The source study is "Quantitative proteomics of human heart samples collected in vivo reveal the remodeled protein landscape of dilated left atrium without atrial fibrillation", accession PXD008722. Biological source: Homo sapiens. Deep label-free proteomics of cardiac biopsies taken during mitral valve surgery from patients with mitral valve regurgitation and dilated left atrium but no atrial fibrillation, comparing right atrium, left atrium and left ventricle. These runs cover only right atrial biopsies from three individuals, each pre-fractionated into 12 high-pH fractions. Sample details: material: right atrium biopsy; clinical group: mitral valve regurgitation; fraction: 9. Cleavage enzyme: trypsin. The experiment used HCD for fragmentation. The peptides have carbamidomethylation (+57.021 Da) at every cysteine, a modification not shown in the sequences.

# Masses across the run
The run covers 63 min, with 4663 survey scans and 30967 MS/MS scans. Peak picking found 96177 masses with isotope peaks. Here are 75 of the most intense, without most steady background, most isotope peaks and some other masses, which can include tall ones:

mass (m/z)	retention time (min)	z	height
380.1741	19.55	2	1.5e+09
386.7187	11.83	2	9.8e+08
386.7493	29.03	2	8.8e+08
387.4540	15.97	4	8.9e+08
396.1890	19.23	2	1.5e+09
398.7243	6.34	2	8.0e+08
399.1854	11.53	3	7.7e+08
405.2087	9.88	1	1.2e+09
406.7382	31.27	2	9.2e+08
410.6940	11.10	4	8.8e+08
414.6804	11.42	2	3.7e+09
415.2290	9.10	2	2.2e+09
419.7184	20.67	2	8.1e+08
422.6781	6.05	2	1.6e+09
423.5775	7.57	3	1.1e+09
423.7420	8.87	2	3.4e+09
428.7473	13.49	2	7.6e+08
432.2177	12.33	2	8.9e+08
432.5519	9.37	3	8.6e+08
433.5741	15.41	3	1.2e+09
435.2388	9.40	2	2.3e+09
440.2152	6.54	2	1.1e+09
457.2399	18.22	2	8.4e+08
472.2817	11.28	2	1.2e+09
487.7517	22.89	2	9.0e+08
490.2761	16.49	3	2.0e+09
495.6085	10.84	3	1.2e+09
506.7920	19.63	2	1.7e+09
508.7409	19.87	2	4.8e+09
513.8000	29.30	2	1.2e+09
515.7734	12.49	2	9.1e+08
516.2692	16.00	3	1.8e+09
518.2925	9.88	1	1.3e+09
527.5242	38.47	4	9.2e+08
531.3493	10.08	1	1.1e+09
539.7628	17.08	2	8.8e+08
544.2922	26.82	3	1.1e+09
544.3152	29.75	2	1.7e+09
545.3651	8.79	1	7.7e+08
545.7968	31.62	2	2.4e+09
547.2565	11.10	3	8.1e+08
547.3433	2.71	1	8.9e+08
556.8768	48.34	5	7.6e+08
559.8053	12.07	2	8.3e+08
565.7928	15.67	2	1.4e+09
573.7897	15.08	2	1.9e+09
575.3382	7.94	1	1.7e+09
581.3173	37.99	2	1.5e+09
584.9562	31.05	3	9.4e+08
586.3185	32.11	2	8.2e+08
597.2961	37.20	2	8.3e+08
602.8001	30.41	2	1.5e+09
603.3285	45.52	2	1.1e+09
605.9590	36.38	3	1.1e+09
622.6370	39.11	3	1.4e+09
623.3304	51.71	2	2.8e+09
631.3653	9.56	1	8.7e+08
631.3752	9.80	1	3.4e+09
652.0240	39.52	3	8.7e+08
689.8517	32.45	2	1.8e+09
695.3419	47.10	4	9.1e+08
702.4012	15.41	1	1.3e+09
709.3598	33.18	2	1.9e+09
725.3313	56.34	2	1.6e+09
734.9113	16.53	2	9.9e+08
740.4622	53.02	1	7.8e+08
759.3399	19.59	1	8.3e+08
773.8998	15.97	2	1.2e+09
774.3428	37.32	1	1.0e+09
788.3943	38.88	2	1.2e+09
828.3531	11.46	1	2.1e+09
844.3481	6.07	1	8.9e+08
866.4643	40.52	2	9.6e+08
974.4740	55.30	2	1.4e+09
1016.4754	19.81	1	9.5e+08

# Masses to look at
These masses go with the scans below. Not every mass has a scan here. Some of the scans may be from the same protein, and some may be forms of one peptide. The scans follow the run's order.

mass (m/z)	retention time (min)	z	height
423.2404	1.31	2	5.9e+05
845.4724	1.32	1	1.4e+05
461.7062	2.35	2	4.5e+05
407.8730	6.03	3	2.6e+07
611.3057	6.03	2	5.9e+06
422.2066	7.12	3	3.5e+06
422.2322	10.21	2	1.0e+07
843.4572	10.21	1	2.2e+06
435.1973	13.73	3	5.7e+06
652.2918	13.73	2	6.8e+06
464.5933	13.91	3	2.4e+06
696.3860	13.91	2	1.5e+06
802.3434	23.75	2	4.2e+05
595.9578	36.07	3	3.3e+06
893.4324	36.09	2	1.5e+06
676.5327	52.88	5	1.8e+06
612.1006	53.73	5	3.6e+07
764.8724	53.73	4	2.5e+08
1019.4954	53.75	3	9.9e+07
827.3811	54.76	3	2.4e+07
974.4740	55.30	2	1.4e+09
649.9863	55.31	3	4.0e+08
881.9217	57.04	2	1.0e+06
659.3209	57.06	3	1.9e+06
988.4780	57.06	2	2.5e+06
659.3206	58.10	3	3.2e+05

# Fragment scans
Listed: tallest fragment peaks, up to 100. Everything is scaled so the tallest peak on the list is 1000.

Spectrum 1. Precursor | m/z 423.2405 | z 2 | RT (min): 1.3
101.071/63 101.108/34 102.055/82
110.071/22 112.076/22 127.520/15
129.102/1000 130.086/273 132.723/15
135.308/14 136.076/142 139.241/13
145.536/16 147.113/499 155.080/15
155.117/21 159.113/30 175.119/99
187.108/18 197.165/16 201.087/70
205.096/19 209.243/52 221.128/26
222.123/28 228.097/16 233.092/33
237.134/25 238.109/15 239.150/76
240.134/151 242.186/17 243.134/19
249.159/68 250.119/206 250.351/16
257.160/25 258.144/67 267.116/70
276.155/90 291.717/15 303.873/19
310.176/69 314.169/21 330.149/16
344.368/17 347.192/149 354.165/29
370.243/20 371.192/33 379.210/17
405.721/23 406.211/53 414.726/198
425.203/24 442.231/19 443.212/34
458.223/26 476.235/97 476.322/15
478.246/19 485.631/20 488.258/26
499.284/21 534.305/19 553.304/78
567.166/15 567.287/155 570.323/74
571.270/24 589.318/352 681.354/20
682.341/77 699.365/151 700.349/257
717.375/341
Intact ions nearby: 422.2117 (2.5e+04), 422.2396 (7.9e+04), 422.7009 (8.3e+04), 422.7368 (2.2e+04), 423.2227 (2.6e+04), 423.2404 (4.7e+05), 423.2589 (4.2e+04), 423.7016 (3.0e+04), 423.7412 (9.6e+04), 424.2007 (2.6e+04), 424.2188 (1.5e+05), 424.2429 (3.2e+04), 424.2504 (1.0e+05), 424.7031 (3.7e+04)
Top hit: KQLEAEK, 99%
From: Myosin-7 (MYH7, P12883)
Explained peaks: y(1)+ = 147.113 | y(2)+ = 276.155 | y(3)+ = 347.192 | y(4)+ = 476.235 | y(5)+ = 589.318 | y(6)+ = 717.375 | b(2)+ = 257.160 | b(3)+ = 370.243 | b(4)+ = 499.284 | b(5)+ = 570.323 | b(6)+ = 699.365 | y(1)-H2O+ = 129.102 | y(1)-NH3+ = 130.086 | y(2)-H2O+ = 258.144 | y(4)-H2O+ = 458.223 | y(6)-NH3+ = 700.349 | b(2)-H2O+ = 239.150 | b(2)-NH3+ = 240.134 | b(6)-H2O+ = 681.354 | b(6)-NH3+ = 682.341 | a(1)+ = 101.108 | precursor-NH3++ = 414.726 | internal EA = 201.087 | internal LE = 243.134 | internal LEA = 314.169 | internal QLE = 371.192 | internal QLEA = 442.231 | internal LEAE = 443.212 | immonium Q = 101.071 | immonium E = 102.055

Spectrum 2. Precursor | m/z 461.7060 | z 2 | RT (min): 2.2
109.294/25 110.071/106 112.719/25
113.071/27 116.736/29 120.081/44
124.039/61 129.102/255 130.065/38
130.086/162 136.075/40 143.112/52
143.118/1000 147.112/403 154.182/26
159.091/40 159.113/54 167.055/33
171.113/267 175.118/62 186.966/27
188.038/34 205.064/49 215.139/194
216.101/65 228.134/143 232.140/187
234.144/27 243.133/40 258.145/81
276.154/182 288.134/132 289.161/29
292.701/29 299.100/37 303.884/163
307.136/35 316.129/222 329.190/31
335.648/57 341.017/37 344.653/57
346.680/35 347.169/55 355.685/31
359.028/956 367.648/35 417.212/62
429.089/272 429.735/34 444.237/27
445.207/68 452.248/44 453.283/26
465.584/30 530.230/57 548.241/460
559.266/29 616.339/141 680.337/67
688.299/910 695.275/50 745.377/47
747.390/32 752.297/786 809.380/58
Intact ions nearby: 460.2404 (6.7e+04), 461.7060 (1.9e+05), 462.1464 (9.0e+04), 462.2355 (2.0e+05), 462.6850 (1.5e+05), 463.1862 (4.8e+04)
Top hit: AVGM[Oxidation]SNDGR, 99%
From: Serine/threonine-protein kinase WNK1 (WNK1, Q9H4A3)
Explained peaks: y(1)+ = 175.118 | y(2)+ = 232.140 | y(3)+ = 347.169 | y(5)+ = 548.241 | y(6)+ = 695.275 | y(7)+ = 752.297 | b(2)+ = 171.113 | b(3)+ = 228.134 | y(5)-H2O+ = 530.230 | y(7)-CH4SO+ = 688.299 | y(7)-H2O++ = 367.648 | a(2)+ = 143.118

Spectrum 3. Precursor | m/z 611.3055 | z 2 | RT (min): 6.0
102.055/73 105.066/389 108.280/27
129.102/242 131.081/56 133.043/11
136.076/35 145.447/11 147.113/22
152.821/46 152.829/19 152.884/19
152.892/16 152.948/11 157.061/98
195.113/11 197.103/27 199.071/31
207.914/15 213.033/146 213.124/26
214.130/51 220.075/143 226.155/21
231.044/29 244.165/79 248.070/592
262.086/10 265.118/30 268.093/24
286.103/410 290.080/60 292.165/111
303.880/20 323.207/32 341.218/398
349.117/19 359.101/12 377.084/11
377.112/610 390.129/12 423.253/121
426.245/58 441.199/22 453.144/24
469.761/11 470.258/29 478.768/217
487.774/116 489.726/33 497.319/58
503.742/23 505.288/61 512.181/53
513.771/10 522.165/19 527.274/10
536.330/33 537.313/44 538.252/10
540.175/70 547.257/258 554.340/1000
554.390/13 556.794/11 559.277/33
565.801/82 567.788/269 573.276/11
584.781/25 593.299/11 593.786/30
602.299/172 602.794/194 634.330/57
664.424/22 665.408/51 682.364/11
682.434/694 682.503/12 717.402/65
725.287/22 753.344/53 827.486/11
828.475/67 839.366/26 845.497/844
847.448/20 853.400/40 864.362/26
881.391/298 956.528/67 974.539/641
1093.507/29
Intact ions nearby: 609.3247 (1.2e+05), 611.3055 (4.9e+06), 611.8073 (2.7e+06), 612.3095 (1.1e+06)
Top hit: SCEYKGRPPK, 99%
From: Isoform LMW of Kininogen-1 (KNG1, P01042-2) (or a close relative)
Explained peaks: y(1)+ = 147.113 | y(2)+ = 244.165 | y(3)+ = 341.218 | y(4)+ = 497.319 | y(5)+ = 554.340 | y(6)+ = 682.434 | y(7)+ = 845.497 | y(7)++ = 423.253 | y(8)+ = 974.539 | y(8)++ = 487.774 | y(9)++ = 567.788 | b(2)+ = 248.070 | b(3)+ = 377.112 | b(4)+ = 540.175 | b(6)+ = 725.287 | b(7)+ = 881.391 | b(7)++ = 441.199 | b(8)++ = 489.726 | b(9)++ = 538.252 | y(1)-H2O+ = 129.102 | y(2)-H2O+ = 226.155 | y(3)-H2O+ = 323.207 | y(5)-NH3+ = 537.313 | y(6)-NH3+ = 665.408 | y(7)-NH3+ = 828.475 | y(8)-H2O+ = 956.528 | y(8)-H2O++ = 478.768 | y(9)-NH3++ = 559.277 | b(3)-H2O+ = 359.101 | b(4)-H2O+ = 522.165 | b(7)-NH3+ = 864.362 | a(2)+ = 220.075 | a(3)+ = 349.117 | a(4)+ = 512.181 | a(7)+ = 853.400 | precursor-H2O++ = 602.299 | precursor-NH3++ = 602.794 | internal PP = 195.113 | internal GR = 214.130 | internal CE-CO = 262.086 | internal CE = 290.080 | internal YK = 292.165 | internal CEY = 453.144 | internal YKGR = 505.288 | immonium E = 102.055 | immonium C(cam) = 133.043 | immonium Y = 136.076

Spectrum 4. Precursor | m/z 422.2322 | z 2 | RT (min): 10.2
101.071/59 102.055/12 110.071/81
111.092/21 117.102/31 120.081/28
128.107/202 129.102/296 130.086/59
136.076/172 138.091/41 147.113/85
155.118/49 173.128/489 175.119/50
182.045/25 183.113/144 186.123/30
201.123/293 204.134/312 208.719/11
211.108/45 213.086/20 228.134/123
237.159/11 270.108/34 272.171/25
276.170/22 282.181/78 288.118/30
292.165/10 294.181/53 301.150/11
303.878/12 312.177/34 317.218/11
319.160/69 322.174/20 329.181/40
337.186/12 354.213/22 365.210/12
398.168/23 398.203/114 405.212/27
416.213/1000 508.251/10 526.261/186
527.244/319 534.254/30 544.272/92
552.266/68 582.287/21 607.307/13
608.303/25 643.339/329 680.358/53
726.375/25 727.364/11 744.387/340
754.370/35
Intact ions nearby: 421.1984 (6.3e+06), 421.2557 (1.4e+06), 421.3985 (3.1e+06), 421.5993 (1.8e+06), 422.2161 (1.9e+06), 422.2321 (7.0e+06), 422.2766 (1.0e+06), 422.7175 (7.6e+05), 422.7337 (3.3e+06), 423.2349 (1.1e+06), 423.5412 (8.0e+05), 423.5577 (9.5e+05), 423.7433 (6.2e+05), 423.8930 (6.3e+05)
Top hit: VTVQPN[Deamidated]GK, 99%
From: ATP-dependent RNA helicase SUPV3L1, mitochondrial (SUPV3L1, Q8IYB8)
Explained peaks: y(1)+ = 147.113 | y(2)+ = 204.134 | y(3)+ = 319.160 | y(4)+ = 416.213 | y(5)+ = 544.272 | y(6)+ = 643.339 | y(6)++ = 322.174 | y(7)+ = 744.387 | b(2)+ = 201.123 | y(1)-H2O+ = 129.102 | y(1)-NH3+ = 130.086 | y(2)-H2O+ = 186.123 | y(3)-H2O+ = 301.150 | y(4)-H2O+ = 398.203 | y(5)-NH3+ = 527.244 | y(7)-H2O+ = 726.375 | y(7)-NH3+ = 727.364 | b(2)-H2O+ = 183.113 | b(3)-H2O+ = 282.181 | a(2)+ = 173.128 | internal PN[Deamidated] = 213.086 | internal VQ = 228.134 | internal PN[Deamidated]G = 270.108 | internal TVQ = 329.181 | internal QPN[Deamidated]G = 398.168 | immonium Q = 101.071

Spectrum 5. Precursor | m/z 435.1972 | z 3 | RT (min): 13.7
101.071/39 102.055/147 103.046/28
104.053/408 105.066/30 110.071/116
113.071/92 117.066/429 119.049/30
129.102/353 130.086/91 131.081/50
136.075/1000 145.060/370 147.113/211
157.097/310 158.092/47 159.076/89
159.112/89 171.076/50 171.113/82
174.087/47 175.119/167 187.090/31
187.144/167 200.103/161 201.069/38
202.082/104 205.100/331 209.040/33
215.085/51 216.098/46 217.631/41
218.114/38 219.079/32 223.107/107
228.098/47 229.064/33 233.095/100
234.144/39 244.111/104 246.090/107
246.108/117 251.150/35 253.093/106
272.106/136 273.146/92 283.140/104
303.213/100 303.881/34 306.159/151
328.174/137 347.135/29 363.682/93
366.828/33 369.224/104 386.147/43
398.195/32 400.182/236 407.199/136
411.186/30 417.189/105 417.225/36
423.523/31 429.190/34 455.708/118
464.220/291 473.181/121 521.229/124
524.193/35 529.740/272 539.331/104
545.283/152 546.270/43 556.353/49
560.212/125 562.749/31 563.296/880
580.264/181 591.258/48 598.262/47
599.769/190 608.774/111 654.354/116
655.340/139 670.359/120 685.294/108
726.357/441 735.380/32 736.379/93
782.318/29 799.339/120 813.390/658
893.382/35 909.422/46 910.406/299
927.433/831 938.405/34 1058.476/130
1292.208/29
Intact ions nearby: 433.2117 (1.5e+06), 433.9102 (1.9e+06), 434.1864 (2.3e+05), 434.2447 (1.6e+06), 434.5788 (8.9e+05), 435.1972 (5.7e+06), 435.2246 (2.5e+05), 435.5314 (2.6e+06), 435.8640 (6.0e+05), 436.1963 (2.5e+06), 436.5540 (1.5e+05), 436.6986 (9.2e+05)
Top hit: SGTMNSYEMRK, 99%
From: Calpain-2 catalytic subunit (CAPN2, P17655)
Explained peaks: y(1)+ = 147.113 | y(2)+ = 303.213 | y(3)++ = 217.631 | y(4)+ = 563.296 | y(5)+ = 726.357 | y(5)++ = 363.682 | y(6)+ = 813.390 | y(6)++ = 407.199 | y(7)+ = 927.433 | y(7)++ = 464.220 | y(8)+ = 1058.476 | y(8)++ = 529.740 | y(9)++ = 580.264 | y(10)++ = 608.774 | b(2)+ = 145.060 | b(3)+ = 246.108 | y(1)-H2O+ = 129.102 | y(1)-NH3+ = 130.086 | y(3)-NH3+ = 417.225 | y(4)-H2O+ = 545.283 | y(4)-NH3+ = 546.270 | y(4)-H2O++ = 273.146 | y(6)-H2O++ = 398.195 | y(7)-H2O+ = 909.422 | y(7)-NH3+ = 910.406 | y(7)-NH3++ = 455.708 | y(8)-NH3++ = 521.229 | y(10)-H2O++ = 599.769 | b(3)-H2O+ = 228.098 | b(5)-H2O+ = 473.181 | b(6)-H2O+ = 560.212 | a(2)+ = 117.066 | a(3)+ = 218.114 | precursor-H2O+++ = 429.190 | internal GT-CO = 131.081 | internal GT = 159.076 | internal NS-CO = 174.087 | internal NS = 202.082 | internal TM-CO = 205.100 | internal TM-H2O = 215.085 | internal TM = 233.095 | internal MN = 246.090 | internal TMN = 347.135 | internal EMR = 417.189 | immonium E = 102.055 | immonium M = 104.053 | immonium Y = 136.075

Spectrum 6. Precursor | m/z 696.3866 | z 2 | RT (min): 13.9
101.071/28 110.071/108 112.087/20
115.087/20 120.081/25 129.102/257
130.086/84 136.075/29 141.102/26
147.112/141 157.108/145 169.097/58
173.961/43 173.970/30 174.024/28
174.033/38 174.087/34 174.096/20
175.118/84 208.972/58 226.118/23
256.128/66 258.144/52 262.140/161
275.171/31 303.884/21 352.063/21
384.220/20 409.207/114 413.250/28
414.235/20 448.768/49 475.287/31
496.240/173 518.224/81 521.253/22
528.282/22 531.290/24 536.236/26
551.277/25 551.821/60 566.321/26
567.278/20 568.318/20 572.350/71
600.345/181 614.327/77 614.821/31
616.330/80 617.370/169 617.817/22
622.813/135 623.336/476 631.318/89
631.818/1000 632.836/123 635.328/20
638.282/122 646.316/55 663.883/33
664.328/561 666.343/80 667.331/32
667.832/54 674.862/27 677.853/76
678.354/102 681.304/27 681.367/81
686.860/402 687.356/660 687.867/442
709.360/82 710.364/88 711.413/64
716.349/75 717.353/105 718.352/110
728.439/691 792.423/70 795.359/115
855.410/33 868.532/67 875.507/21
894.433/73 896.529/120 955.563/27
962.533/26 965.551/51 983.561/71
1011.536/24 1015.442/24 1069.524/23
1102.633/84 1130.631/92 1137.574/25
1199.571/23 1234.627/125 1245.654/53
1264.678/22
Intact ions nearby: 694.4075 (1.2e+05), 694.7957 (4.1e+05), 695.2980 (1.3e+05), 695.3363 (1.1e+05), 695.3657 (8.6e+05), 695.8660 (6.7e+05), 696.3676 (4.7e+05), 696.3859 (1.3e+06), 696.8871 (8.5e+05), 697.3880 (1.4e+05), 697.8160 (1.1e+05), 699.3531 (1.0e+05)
Top hit: RVTSGVKPASFDK, 99%
From: Serine/threonine-protein kinase WNK1 (WNK1, Q9H4A3)
Explained peaks: y(1)+ = 147.112 | y(2)+ = 262.140 | y(3)+ = 409.207 | y(4)+ = 496.240 | y(5)+ = 567.278 | y(6)+ = 664.328 | y(7)+ = 792.423 | b(6)+ = 600.345 | b(7)+ = 728.439 | b(8)++ = 413.250 | b(9)+ = 896.529 | b(9)++ = 448.768 | b(10)+ = 983.561 | b(11)+ = 1130.631 | b(12)+ = 1245.654 | b(12)++ = 623.336 | y(1)-H2O+ = 129.102 | y(1)-NH3+ = 130.086 | y(6)-H2O+ = 646.316 | b(7)-NH3+ = 711.413 | b(10)-H2O+ = 965.551 | b(12)-H2O++ = 614.327 | b(12)-NH3++ = 614.821 | a(6)+ = 572.350 | a(9)+ = 868.532 | a(10)+ = 955.563 | a(11)+ = 1102.633 | precursor-NH3++ = 687.867 | internal PAS = 256.128 | internal PASFD = 518.224 | immonium R-NH3 = 112.087 | immonium F = 120.081

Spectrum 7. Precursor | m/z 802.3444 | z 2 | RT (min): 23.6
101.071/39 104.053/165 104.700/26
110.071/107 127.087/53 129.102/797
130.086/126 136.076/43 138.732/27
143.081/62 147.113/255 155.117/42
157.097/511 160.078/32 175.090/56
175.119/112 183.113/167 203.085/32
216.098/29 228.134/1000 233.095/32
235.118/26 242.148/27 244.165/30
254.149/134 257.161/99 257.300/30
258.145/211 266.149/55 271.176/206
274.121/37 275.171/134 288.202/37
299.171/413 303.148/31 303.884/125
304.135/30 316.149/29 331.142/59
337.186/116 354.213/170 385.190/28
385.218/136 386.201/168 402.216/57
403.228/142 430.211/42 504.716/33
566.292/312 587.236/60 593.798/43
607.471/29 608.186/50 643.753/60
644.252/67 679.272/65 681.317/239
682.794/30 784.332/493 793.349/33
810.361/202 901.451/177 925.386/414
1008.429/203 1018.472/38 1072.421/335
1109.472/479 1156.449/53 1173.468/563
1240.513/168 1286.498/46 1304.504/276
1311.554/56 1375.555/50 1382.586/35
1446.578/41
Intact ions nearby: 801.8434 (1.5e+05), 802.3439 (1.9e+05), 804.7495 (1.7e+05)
Top hit: GVAAMTM[Oxidation]DEDYQQK with an M+1 precursor, 99%
From: Intermembrane lipid transfer protein VPS13A (VPS13A, Q96RL7)
Explained peaks: y(1)+ = 147.113 | y(2)+ = 275.171 | y(3)+ = 403.228 | y(4)+ = 566.292 | y(5)+ = 681.317 | y(6)+ = 810.361 | y(7)+ = 925.386 | y(8)+ = 1072.421 | y(9)+ = 1173.468 | y(9)++ = 587.236 | y(10)+ = 1304.504 | y(11)+ = 1375.555 | y(12)+ = 1446.578 | b(2)+ = 157.097 | b(3)+ = 228.134 | b(4)+ = 299.171 | b(5)+ = 430.211 | y(1)-NH3+ = 130.086 | y(2)-H2O+ = 257.161 | y(2)-NH3+ = 258.145 | y(3)-H2O+ = 385.218 | y(3)-NH3+ = 386.201 | y(8)-CH4SO+ = 1008.429 | y(9)-CH4SO+ = 1109.472 | y(9)-NH3+ = 1156.449 | y(10)-CH4SO+ = 1240.513 | y(10)-H2O+ = 1286.498 | y(10)-H2O++ = 643.753 | y(10)-NH3++ = 644.252 | y(11)-CH4SO+ = 1311.554 | y(11)-H2O++ = 679.272 | y(12)-CH4SO+ = 1382.586 | a(2)+ = 129.102 | a(4)+ = 271.176 | a(5)+ = 402.216 | internal AA = 143.081 | internal AM-CO = 175.090 | internal AM = 203.085 | internal MT = 233.095 | internal VAA = 242.148 | internal AAM = 274.121 | immonium Q = 101.071 | immonium M = 104.053 | immonium Y = 136.076

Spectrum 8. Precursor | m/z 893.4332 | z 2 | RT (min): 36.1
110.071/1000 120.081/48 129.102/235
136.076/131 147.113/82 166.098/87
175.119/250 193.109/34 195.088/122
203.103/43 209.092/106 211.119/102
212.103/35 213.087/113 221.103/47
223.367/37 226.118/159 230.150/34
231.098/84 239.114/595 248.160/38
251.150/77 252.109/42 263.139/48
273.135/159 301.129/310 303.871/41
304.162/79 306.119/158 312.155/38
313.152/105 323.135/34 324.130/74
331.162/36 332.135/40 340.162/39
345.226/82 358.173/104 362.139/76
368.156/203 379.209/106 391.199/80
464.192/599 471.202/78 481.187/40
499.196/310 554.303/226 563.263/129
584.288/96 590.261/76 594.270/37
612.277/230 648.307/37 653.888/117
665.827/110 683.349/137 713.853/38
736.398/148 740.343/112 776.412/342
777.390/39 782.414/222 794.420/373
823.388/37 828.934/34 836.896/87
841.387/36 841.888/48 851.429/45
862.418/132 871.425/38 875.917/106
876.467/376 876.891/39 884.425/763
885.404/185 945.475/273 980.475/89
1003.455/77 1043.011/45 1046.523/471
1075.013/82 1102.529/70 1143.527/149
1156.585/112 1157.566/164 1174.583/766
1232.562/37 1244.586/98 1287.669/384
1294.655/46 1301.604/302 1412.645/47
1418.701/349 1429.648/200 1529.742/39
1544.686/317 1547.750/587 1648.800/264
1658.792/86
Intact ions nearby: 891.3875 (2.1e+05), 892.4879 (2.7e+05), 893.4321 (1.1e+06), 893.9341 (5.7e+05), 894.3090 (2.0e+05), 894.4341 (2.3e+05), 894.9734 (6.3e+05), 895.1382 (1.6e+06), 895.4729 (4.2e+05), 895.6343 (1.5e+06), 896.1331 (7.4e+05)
Top hit: HTEMIQTYVEHIER, 99%
From: C-Jun-amino-terminal kinase-interacting protein 3 (MAPK8IP3, Q9UPT6)
Explained peaks: y(1)+ = 175.119 | y(2)+ = 304.162 | y(4)+ = 554.303 | y(5)+ = 683.349 | y(6)+ = 782.414 | y(7)+ = 945.475 | y(8)+ = 1046.523 | y(9)+ = 1174.583 | y(10)+ = 1287.669 | y(11)+ = 1418.701 | y(12)+ = 1547.750 | y(13)+ = 1648.800 | b(2)+ = 239.114 | b(3)+ = 368.156 | b(4)+ = 499.196 | b(5)+ = 612.277 | b(6)+ = 740.343 | b(7)+ = 841.387 | b(10)+ = 1232.562 | y(9)-NH3+ = 1157.566 | y(12)-H2O+ = 1529.742 | b(2)-H2O+ = 221.103 | b(4)-H2O+ = 481.187 | b(5)-H2O+ = 594.270 | a(2)+ = 211.119 | a(3)+ = 340.162 | a(4)+ = 471.202 | a(5)+ = 584.288 | precursor-H2O++ = 884.425 | internal TE-CO = 203.103 | internal TE-H2O = 213.087 | internal TE = 231.098 | internal HI = 251.150 | internal YV = 263.139 | internal TEM = 362.139 | immonium H = 110.071 | immonium Y = 136.076

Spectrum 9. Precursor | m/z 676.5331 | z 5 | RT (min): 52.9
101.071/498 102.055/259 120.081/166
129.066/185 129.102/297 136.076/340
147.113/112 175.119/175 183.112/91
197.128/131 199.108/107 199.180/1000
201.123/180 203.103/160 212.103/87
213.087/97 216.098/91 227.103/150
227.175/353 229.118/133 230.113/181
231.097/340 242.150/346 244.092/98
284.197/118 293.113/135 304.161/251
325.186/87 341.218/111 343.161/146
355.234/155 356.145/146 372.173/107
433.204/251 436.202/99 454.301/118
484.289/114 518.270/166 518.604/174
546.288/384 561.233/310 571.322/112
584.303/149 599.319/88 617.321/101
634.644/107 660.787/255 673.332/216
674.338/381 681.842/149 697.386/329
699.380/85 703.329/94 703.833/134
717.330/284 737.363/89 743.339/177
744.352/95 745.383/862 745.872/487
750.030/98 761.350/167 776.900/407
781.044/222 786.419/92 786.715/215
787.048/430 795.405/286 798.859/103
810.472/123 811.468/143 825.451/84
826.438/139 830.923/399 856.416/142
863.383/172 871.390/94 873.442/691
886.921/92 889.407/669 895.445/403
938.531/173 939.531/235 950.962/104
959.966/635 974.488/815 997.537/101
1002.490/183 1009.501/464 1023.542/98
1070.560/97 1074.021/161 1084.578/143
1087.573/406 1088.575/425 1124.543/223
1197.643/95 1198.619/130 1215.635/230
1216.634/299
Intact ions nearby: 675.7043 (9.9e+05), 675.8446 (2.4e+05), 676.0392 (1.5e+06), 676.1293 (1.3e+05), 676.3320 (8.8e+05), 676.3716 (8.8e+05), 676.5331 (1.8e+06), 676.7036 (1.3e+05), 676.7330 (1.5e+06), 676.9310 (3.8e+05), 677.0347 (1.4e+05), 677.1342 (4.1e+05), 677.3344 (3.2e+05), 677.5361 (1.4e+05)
Top hit: KMGEDM[Oxidation]HTIGFGIYEVPEELSGQTNIHLSK with an M+2 precursor, 80% / KM[Oxidation]GEDMHTIGFGIYEVPEELSGQTNIHLSK with an M+2 precursor, 5%
From: Calpain-2 catalytic subunit (CAPN2, P17655)
Explained peaks (best match): y(1)+ = 147.113 | y(4)+ = 484.289 | y(9)+ = 997.537 | y(10)+ = 1084.578 | y(14)++ = 776.900 | y(14)+++ = 518.270 | y(15)++ = 826.438 | b(5)+ = 561.233 | b(12)++ = 660.787 | b(13)++ = 717.330 | b(14)++ = 798.859 | b(15)++ = 863.383 | b(24)+++ = 889.407 | y(1)-H2O+ = 129.102 | immonium Q = 101.071 | immonium E = 102.055 | immonium F = 120.081 | immonium Y = 136.076 | y(14)+++ isotope = 518.604

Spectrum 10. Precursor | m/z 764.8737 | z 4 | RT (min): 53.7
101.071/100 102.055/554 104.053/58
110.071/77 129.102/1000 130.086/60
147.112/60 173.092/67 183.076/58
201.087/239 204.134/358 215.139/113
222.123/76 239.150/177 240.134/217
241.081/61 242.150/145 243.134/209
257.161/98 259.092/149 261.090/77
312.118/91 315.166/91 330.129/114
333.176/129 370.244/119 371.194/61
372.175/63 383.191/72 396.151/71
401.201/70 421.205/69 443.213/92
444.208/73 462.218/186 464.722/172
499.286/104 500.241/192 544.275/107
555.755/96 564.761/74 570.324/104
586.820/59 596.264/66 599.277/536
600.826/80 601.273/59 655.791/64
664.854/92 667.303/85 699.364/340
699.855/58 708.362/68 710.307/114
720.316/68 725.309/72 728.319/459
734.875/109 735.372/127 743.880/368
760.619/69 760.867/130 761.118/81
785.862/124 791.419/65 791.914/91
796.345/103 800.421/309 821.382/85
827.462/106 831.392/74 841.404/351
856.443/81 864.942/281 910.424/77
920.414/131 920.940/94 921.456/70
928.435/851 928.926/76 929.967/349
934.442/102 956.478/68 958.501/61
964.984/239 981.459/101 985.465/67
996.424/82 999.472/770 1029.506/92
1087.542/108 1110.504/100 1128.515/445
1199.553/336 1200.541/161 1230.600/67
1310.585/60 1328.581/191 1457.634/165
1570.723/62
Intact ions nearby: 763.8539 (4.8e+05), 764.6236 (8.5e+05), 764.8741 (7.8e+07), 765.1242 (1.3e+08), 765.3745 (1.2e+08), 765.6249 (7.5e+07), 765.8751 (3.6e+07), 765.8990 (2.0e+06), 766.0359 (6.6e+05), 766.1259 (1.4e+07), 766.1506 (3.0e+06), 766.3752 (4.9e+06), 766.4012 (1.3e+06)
Relative to scan 1, the neutral mass is about 2211.00 Da heavier. Recurring here: scan 1's b(2)+, b(3)+, b(4)+, b(5)+, b(6)+ and y(1)+.
Top hit: KQLEAEKMELQSALEEAEASLEHEEGK, 99%
From: Myosin-7 (MYH7, P12883)
Explained peaks: y(1)+ = 147.112 | y(2)+ = 204.134 | y(3)+ = 333.176 | y(4)+ = 462.218 | y(5)+ = 599.277 | y(6)+ = 728.319 | y(7)+ = 841.404 | y(7)++ = 421.205 | y(8)+ = 928.435 | y(8)++ = 464.722 | y(9)+ = 999.472 | y(9)++ = 500.241 | y(10)+ = 1128.515 | y(10)++ = 564.761 | y(11)+ = 1199.553 | y(13)+ = 1457.634 | y(14)+ = 1570.723 | y(14)++ = 785.862 | y(15)++ = 821.382 | y(17)++ = 928.926 | y(18)++ = 985.465 | b(2)+ = 257.161 | b(3)+ = 370.244 | b(4)+ = 499.286 | b(5)+ = 570.324 | b(6)+ = 699.364 | b(7)+ = 827.462 | b(8)+ = 958.501 | b(9)+ = 1087.542 | b(9)++ = 544.275 | b(12)++ = 708.362 | b(13)++ = 743.880 | b(14)++ = 800.421 | b(15)++ = 864.942 | b(17)++ = 964.984 | b(18)++ = 1029.506 | y(1)-H2O+ = 129.102 | y(1)-NH3+ = 130.086 | y(3)-H2O+ = 315.166 | y(4)-H2O+ = 444.208 | y(6)-H2O+ = 710.307 | y(8)-H2O+ = 910.424 | y(9)-H2O+ = 981.459 | y(10)-H2O+ = 1110.504 | y(10)-H2O++ = 555.755 | y(12)-H2O+ = 1310.585 | y(12)-H2O++ = 655.791 | y(13)-H2O++ = 720.316 | y(17)-NH3++ = 920.414 | b(2)-H2O+ = 239.150 | b(2)-NH3+ = 240.134 | b(12)-NH3++ = 699.855 | b(13)-H2O++ = 734.875 | b(13)-NH3++ = 735.372 | b(14)-H2O++ = 791.419 | b(14)-NH3++ = 791.914 | b(17)-NH3++ = 956.478 | precursor-NH3++++ = 760.619 | internal EA-CO = 173.092 | internal EA-H2O = 183.076 | internal EA = 201.087 | internal LE-CO = 215.139 | internal EE-H2O = 241.081 | internal QL = 242.150 | internal LE = 243.134 | internal EE = 259.092 | internal ME = 261.090 | internal EAE-H2O = 312.118 | internal EAE = 330.129 | internal QLE = 371.194 | internal LEE = 372.175 | internal EHE = 396.151 | internal SALE = 401.201 | internal LEAE = 443.213 | immonium Q = 101.071 | immonium E = 102.055 | immonium M = 104.053 | immonium H = 110.071 | precursor-NH3++++ isotope = 760.867 | precursor-NH3++++ 2nd isotope = 761.118

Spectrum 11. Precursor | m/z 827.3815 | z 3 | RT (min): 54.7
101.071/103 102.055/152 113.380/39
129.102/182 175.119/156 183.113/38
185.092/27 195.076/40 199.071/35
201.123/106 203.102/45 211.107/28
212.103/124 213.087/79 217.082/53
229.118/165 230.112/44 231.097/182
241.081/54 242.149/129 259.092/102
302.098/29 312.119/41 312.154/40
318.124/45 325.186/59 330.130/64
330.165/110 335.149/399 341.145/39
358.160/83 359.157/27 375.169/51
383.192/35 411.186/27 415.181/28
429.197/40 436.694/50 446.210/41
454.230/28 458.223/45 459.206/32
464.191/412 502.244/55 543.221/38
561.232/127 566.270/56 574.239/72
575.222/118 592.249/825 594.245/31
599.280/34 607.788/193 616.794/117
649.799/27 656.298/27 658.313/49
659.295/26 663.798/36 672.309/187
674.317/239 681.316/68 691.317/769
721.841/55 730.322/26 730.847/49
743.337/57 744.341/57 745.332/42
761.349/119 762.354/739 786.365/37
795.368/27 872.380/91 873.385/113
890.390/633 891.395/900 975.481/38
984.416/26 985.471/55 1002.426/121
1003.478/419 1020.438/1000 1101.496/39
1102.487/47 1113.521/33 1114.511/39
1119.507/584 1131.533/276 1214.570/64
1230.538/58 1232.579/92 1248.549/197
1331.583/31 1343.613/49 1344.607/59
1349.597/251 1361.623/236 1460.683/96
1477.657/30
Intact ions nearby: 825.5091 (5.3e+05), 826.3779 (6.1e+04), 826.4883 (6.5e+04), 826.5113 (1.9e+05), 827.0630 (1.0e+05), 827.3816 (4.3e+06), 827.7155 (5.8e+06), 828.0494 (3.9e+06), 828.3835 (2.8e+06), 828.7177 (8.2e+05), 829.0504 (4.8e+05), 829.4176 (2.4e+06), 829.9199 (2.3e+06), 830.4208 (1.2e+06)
Top hit: KMDADLSQ[Deamidated]LQTEVEEAVQECR, 99%
From: Myosin-7 (MYH7, P12883)
Explained peaks: y(1)+ = 175.119 | y(2)+ = 335.149 | y(3)+ = 464.191 | y(4)+ = 592.249 | y(5)+ = 691.317 | y(6)+ = 762.354 | y(7)+ = 891.395 | y(8)+ = 1020.438 | y(9)+ = 1119.507 | y(10)+ = 1248.549 | y(11)+ = 1349.597 | y(12)+ = 1477.657 | b(3)+ = 375.169 | b(4)+ = 446.210 | b(5)+ = 561.232 | b(6)+ = 674.317 | b(7)+ = 761.349 | b(8)+ = 890.390 | b(9)+ = 1003.478 | b(9)++ = 502.244 | b(10)+ = 1131.533 | b(10)++ = 566.270 | b(11)+ = 1232.579 | b(11)++ = 616.794 | b(12)+ = 1361.623 | b(12)++ = 681.316 | b(13)+ = 1460.683 | b(13)++ = 730.847 | b(14)++ = 795.368 | y(2)-NH3+ = 318.124 | y(4)-H2O+ = 574.239 | y(4)-NH3+ = 575.222 | y(6)-H2O+ = 744.341 | y(6)-NH3+ = 745.332 | y(7)-H2O+ = 873.385 | y(8)-H2O+ = 1002.426 | y(9)-H2O+ = 1101.496 | y(9)-NH3+ = 1102.487 | y(10)-H2O+ = 1230.538 | y(11)-H2O+ = 1331.583 | y(12)-H2O++ = 730.322 | b(5)-H2O+ = 543.221 | b(7)-H2O+ = 743.337 | b(8)-H2O+ = 872.380 | b(8)-H2O++ = 436.694 | b(9)-H2O+ = 985.471 | b(10)-H2O+ = 1113.521 | b(10)-NH3+ = 1114.511 | b(11)-H2O+ = 1214.570 | b(11)-H2O++ = 607.788 | b(12)-H2O+ = 1343.613 | b(12)-NH3+ = 1344.607 | b(12)-H2O++ = 672.309 | b(13)-H2O++ = 721.841 | b(14)-H2O++ = 786.365 | a(9)+ = 975.481 | internal LS-H2O = 183.113 | internal SQ[Deamidated]-H2O = 199.071 | internal LS = 201.123 | internal TE-CO = 203.102 | internal QT-H2O = 212.103 | internal TE-H2O = 213.087 | internal SQ[Deamidated] = 217.082 | internal DL = 229.118 | internal QT = 230.112 | internal TE = 231.097 | internal EE-H2O = 241.081 | internal LQ = 242.149 | internal EE = 259.092 | internal DAD = 302.098 | internal EEA-H2O = 312.119 | internal LSQ[Deamidated]-H2O = 312.154 | internal EEA = 330.130 | internal LSQ[Deamidated] = 330.165 | internal QTE-H2O = 341.145 | internal EVE = 358.160 | internal QTE = 359.157 | internal DADL = 415.181 | internal VEEA = 429.197 | internal SQ[Deamidated]LQ = 458.223 | internal TEVE = 459.206 | immonium Q = 101.071 | immonium E = 102.055

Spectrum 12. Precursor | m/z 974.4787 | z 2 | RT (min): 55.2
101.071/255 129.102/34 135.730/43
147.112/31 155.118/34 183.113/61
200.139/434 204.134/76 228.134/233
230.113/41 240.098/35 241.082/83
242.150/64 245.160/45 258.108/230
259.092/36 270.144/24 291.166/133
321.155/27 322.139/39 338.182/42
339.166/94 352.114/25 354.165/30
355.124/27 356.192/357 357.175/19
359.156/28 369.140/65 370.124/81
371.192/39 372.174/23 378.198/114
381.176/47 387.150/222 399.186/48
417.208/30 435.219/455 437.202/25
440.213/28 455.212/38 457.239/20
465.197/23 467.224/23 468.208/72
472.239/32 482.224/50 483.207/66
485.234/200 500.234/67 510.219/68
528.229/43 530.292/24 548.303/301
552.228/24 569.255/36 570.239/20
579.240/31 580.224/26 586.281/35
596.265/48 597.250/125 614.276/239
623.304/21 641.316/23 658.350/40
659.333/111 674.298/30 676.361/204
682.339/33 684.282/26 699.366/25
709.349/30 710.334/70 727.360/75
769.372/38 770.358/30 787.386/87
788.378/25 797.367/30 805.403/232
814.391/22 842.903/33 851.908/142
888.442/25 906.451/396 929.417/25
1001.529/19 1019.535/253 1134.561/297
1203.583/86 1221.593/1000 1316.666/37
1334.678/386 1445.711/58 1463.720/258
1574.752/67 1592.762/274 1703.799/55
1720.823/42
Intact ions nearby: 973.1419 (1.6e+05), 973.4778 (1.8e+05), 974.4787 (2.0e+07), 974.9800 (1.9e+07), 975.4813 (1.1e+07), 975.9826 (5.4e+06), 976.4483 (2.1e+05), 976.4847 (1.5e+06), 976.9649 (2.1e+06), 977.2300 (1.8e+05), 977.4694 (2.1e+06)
Top hit: NLQEEISDLTEQLGSSGK, 99%
From: Myosin-7 (MYH7, P12883)
Explained peaks: y(1)+ = 147.112 | y(2)+ = 204.134 | y(3)+ = 291.166 | y(4)+ = 378.198 | y(5)+ = 435.219 | y(6)+ = 548.303 | y(7)+ = 676.361 | y(8)+ = 805.403 | y(9)+ = 906.451 | y(10)+ = 1019.535 | y(11)+ = 1134.561 | y(12)+ = 1221.593 | y(13)+ = 1334.678 | y(14)+ = 1463.720 | y(15)+ = 1592.762 | y(16)+ = 1720.823 | b(2)+ = 228.134 | b(3)+ = 356.192 | b(4)+ = 485.234 | b(5)+ = 614.276 | b(6)+ = 727.360 | b(7)+ = 814.391 | b(8)+ = 929.417 | y(1)-H2O+ = 129.102 | y(5)-H2O+ = 417.208 | y(6)-H2O+ = 530.292 | y(7)-H2O+ = 658.350 | y(7)-NH3+ = 659.333 | y(8)-H2O+ = 787.386 | y(8)-NH3+ = 788.378 | y(9)-H2O+ = 888.442 | y(10)-H2O+ = 1001.529 | y(12)-H2O+ = 1203.583 | y(13)-H2O+ = 1316.666 | y(14)-H2O+ = 1445.711 | y(15)-H2O+ = 1574.752 | y(16)-NH3+ = 1703.799 | y(16)-H2O++ = 851.908 | b(3)-H2O+ = 338.182 | b(3)-NH3+ = 339.166 | b(4)-H2O+ = 467.224 | b(4)-NH3+ = 468.208 | b(5)-H2O+ = 596.265 | b(5)-NH3+ = 597.250 | b(6)-H2O+ = 709.349 | b(6)-NH3+ = 710.334 | b(7)-NH3+ = 797.367 | a(2)+ = 200.139 | a(4)+ = 457.239 | a(5)+ = 586.281 | a(6)+ = 699.366 | internal QE-CO = 230.113 | internal QE-H2O = 240.098 | internal EE-H2O = 241.082 | internal LQ = 242.150 | internal QE = 258.108 | internal EE = 259.092 | internal EEI-H2O = 354.165 | internal TEQ = 359.156 | internal QEE-H2O = 369.140 | internal LQE = 371.192 | internal EEI = 372.174 | internal QEE = 387.150 | internal LTEQ = 472.239 | internal LQEE = 500.234 | immonium Q = 101.071

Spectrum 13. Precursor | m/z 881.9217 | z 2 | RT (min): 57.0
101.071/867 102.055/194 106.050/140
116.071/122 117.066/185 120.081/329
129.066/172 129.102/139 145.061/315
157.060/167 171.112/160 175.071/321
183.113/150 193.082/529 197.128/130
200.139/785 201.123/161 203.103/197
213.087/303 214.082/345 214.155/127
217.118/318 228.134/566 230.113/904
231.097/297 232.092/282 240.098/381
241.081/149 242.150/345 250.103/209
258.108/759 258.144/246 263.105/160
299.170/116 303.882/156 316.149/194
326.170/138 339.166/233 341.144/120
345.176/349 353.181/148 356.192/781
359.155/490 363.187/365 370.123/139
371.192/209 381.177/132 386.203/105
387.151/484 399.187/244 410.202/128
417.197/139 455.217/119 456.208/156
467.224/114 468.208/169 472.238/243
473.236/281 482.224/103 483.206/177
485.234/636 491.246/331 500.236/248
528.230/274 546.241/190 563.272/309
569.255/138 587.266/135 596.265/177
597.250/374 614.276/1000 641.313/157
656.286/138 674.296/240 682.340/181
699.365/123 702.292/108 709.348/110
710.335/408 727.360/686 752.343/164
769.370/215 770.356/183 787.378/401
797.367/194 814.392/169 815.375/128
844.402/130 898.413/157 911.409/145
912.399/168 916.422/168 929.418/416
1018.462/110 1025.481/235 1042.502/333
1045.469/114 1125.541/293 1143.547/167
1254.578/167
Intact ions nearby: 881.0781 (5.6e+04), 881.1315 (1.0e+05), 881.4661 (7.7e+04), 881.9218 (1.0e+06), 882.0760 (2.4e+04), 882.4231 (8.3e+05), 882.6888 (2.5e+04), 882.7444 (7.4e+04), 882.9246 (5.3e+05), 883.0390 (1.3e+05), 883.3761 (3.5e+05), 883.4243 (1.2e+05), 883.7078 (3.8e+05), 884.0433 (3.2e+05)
Relative to scan 12, the neutral mass is about 185.11 Da lighter. Recurring here: that scan's b(2)+, b(3)+, b(4)+, b(5)+, b(6)+, b(7)+ and b(8)+. Moved by the same mass: scan 12's y(3)+ to 106.050 (y(1)+ here), y(4)+ to 193.082 (y(2)+ here), y(5)+ to 250.103 (y(3)+ here), y(6)+ to 363.187 (y(4)+ here), y(7)+ to 491.246 (y(5)+ here).
Top hit: NLQEEISDLTEQLGSS, 99%
From: Myosin-7 (MYH7, P12883)
Explained peaks: y(1)+ = 106.050 | y(2)+ = 193.082 | y(3)+ = 250.103 | y(4)+ = 363.187 | y(5)+ = 491.246 | b(2)+ = 228.134 | b(3)+ = 356.192 | b(4)+ = 485.234 | b(5)+ = 614.276 | b(6)+ = 727.360 | b(7)+ = 814.392 | b(8)+ = 929.418 | b(9)+ = 1042.502 | b(10)+ = 1143.547 | y(2)-H2O+ = 175.071 | y(3)-H2O+ = 232.092 | y(4)-H2O+ = 345.176 | y(5)-H2O+ = 473.236 | y(10)-H2O+ = 1018.462 | b(3)-NH3+ = 339.166 | b(4)-H2O+ = 467.224 | b(4)-NH3+ = 468.208 | b(5)-H2O+ = 596.265 | b(5)-NH3+ = 597.250 | b(6)-H2O+ = 709.348 | b(6)-NH3+ = 710.335 | b(7)-NH3+ = 797.367 | b(8)-H2O+ = 911.409 | b(8)-NH3+ = 912.399 | b(9)-NH3+ = 1025.481 | b(10)-H2O+ = 1125.541 | b(11)-H2O+ = 1254.578 | a(2)+ = 200.139 | a(6)+ = 699.365 | internal GS-CO = 117.066 | internal GS = 145.061 | internal LG = 171.112 | internal IS-H2O = 183.113 | internal IS = 201.123 | internal TE-CO = 203.103 | internal TE-H2O = 213.087 | internal LQ-CO = 214.155 | internal QE-CO = 230.113 | internal TE = 231.097 | internal QE-H2O = 240.098 | internal LQ = 242.150 | internal QE = 258.108 | internal LGS = 258.144 | internal QLG = 299.170 | internal ISD = 316.149 | internal TEQ-H2O = 341.144 | internal LQE-H2O = 353.181 | internal TEQ = 359.155 | internal LQE = 371.192 | internal QLGS = 386.203 | internal QEE = 387.151 | internal SDLT = 417.197 | internal LTEQ = 472.238 | internal LQEE = 500.236 | immonium Q = 101.071 | immonium E = 102.055

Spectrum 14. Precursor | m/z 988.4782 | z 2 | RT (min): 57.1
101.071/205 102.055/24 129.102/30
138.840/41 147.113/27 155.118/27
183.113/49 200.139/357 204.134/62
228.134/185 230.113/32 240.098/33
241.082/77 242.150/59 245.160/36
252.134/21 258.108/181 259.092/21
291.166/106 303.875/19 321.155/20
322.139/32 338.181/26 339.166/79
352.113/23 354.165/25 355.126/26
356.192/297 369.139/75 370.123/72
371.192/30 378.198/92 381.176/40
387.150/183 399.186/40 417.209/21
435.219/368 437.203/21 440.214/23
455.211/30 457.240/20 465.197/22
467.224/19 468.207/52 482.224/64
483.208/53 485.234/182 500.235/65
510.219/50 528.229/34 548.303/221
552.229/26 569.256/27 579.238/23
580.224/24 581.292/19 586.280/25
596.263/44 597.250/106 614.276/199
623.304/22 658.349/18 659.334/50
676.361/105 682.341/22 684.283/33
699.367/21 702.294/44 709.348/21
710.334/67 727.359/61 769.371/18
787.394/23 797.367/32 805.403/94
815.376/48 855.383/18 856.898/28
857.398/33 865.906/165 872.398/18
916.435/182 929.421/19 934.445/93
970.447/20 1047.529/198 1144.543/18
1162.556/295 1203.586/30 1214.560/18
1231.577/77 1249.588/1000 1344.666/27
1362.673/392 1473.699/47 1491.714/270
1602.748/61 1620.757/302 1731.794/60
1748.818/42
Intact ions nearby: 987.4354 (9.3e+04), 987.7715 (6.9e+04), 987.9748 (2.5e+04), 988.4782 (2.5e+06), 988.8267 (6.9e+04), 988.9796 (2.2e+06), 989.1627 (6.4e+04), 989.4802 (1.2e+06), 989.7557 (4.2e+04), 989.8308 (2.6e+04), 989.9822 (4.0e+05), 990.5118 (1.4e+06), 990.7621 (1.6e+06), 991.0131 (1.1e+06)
Relative to scan 12, this peptide measures about 28.00 Da heavier. The peaks in common include that scan's y(1)+, y(2)+, y(3)+, y(4)+, y(5)+, y(6)+, y(7)+ and y(8)+. Shifted by that mass: that scan's y(9)+ to 934.445, y(10)+ to 1047.529, y(11)+ to 1162.556, y(12)+ to 1249.588, y(13)+ to 1362.673.
Top hit: NLQEEISDLT[Formyl]EQLGSSGK, 90%
From: Myosin-7 (MYH7, P12883)
Explained peaks: y(1)+ = 147.113 | y(2)+ = 204.134 | y(3)+ = 291.166 | y(4)+ = 378.198 | y(5)+ = 435.219 | y(6)+ = 548.303 | y(7)+ = 676.361 | y(8)+ = 805.403 | y(9)+ = 934.445 | y(10)+ = 1047.529 | y(11)+ = 1162.556 | y(12)+ = 1249.588 | y(13)+ = 1362.673 | y(14)+ = 1491.714 | y(15)+ = 1620.757 | y(16)+ = 1748.818 | b(2)+ = 228.134 | b(3)+ = 356.192 | b(4)+ = 485.234 | b(5)+ = 614.276 | b(6)+ = 727.359 | b(8)+ = 929.421 | y(1)-H2O+ = 129.102 | y(5)-H2O+ = 417.209 | y(7)-H2O+ = 658.349 | y(7)-NH3+ = 659.334 | y(8)-H2O+ = 787.394 | y(9)-H2O+ = 916.435 | y(11)-H2O+ = 1144.543 | y(12)-H2O+ = 1231.577 | y(13)-H2O+ = 1344.666 | y(14)-H2O+ = 1473.699 | y(15)-H2O+ = 1602.748 | y(16)-NH3+ = 1731.794 | y(16)-H2O++ = 865.906 | b(3)-H2O+ = 338.181 | b(3)-NH3+ = 339.166 | b(4)-H2O+ = 467.224 | b(4)-NH3+ = 468.207 | b(5)-H2O+ = 596.263 | b(5)-NH3+ = 597.250 | b(6)-H2O+ = 709.348 | b(6)-NH3+ = 710.334 | b(7)-NH3+ = 797.367 | a(2)+ = 200.139 | a(4)+ = 457.240 | a(5)+ = 586.280 | a(6)+ = 699.367 | internal QE-CO = 230.113 | internal QE-H2O = 240.098 | internal EE-H2O = 241.082 | internal LQ = 242.150 | internal QE = 258.108 | internal EE = 259.092 | internal QEE-H2O = 369.139 | internal LQE = 371.192 | internal QEE = 387.150 | internal LQEE = 500.235 | immonium Q = 101.071 | immonium E = 102.055

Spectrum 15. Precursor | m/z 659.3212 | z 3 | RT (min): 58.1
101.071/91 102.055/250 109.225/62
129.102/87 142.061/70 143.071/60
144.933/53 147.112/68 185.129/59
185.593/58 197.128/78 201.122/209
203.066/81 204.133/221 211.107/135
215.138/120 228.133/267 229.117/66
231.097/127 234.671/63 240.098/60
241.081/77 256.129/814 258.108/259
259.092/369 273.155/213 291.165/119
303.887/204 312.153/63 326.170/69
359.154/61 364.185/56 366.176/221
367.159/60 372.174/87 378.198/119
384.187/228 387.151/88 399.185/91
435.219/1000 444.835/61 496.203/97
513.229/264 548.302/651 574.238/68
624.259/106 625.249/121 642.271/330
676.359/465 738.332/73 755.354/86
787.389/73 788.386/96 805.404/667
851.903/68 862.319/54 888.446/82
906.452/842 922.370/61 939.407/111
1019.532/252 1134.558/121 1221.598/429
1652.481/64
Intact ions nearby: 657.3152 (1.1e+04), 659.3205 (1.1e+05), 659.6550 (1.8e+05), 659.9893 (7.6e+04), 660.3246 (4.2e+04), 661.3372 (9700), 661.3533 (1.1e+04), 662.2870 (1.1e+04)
Top hit: unknown

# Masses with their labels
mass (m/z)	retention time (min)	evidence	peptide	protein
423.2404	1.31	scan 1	KQLEAEK	MYH7
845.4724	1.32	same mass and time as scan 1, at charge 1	KQLEAEK	MYH7
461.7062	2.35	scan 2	AVGM[Oxidation]SNDGR	WNK1
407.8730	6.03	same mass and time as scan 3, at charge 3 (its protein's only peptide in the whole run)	SCEYKGRPPK	KNG1 (or a close relative) (rests on one peptide)
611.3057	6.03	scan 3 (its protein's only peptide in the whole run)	SCEYKGRPPK	KNG1 (or a close relative) (rests on one peptide)
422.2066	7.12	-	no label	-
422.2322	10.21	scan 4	VTVQPN[Deamidated]GK	SUPV3L1
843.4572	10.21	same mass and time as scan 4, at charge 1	VTVQPN[Deamidated]GK	SUPV3L1
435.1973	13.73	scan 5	SGTMNSYEMRK	CAPN2
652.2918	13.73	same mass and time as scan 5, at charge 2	SGTMNSYEMRK	CAPN2
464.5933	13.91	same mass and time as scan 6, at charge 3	RVTSGVKPASFDK	WNK1
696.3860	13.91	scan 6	RVTSGVKPASFDK	WNK1
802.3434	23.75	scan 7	GVAAMTM[Oxidation]DEDYQQK with an M+1 precursor	VPS13A
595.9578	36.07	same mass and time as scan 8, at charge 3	HTEMIQTYVEHIER	MAPK8IP3
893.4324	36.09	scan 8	HTEMIQTYVEHIER	MAPK8IP3
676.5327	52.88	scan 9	KMGEDM[Oxidation]HTIGFGIYEVPEELSGQTNIHLSK with an M+2 precursor (site uncertain)	CAPN2
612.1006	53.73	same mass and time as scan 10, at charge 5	KQLEAEKMELQSALEEAEASLEHEEGK	MYH7
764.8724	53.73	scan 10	KQLEAEKMELQSALEEAEASLEHEEGK	MYH7
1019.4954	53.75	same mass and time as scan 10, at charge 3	KQLEAEKMELQSALEEAEASLEHEEGK	MYH7
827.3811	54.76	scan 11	KMDADLSQ[Deamidated]LQTEVEEAVQECR	MYH7
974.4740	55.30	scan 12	NLQEEISDLTEQLGSSGK	MYH7
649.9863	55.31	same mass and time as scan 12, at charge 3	NLQEEISDLTEQLGSSGK	MYH7
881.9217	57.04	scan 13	NLQEEISDLTEQLGSS	MYH7
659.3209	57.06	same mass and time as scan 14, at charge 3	NLQEEISDLT[Formyl]EQLGSSGK	MYH7
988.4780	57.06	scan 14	NLQEEISDLT[Formyl]EQLGSSGK	MYH7
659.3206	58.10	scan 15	no label	-

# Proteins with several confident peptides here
- Scans 1, 10, 11, 12, 13 and 14: 5 peptides of Myosin-7 (MYH7, P12883). These scans cover residues 1504-1521, 1531-1557 and 1729-1749 of its 1935 residues.
- Scans 2 and 6: 2 peptides of Serine/threonine-protein kinase WNK1 (WNK1, Q9H4A3). These scans cover residues 211-219 and 434-446 of its 2382 residues.
- Scans 5 and 9: 2 peptides of Calpain-2 catalytic subunit (CAPN2, P17655). These scans cover residues 421-450 and 619-629 of its 700 residues.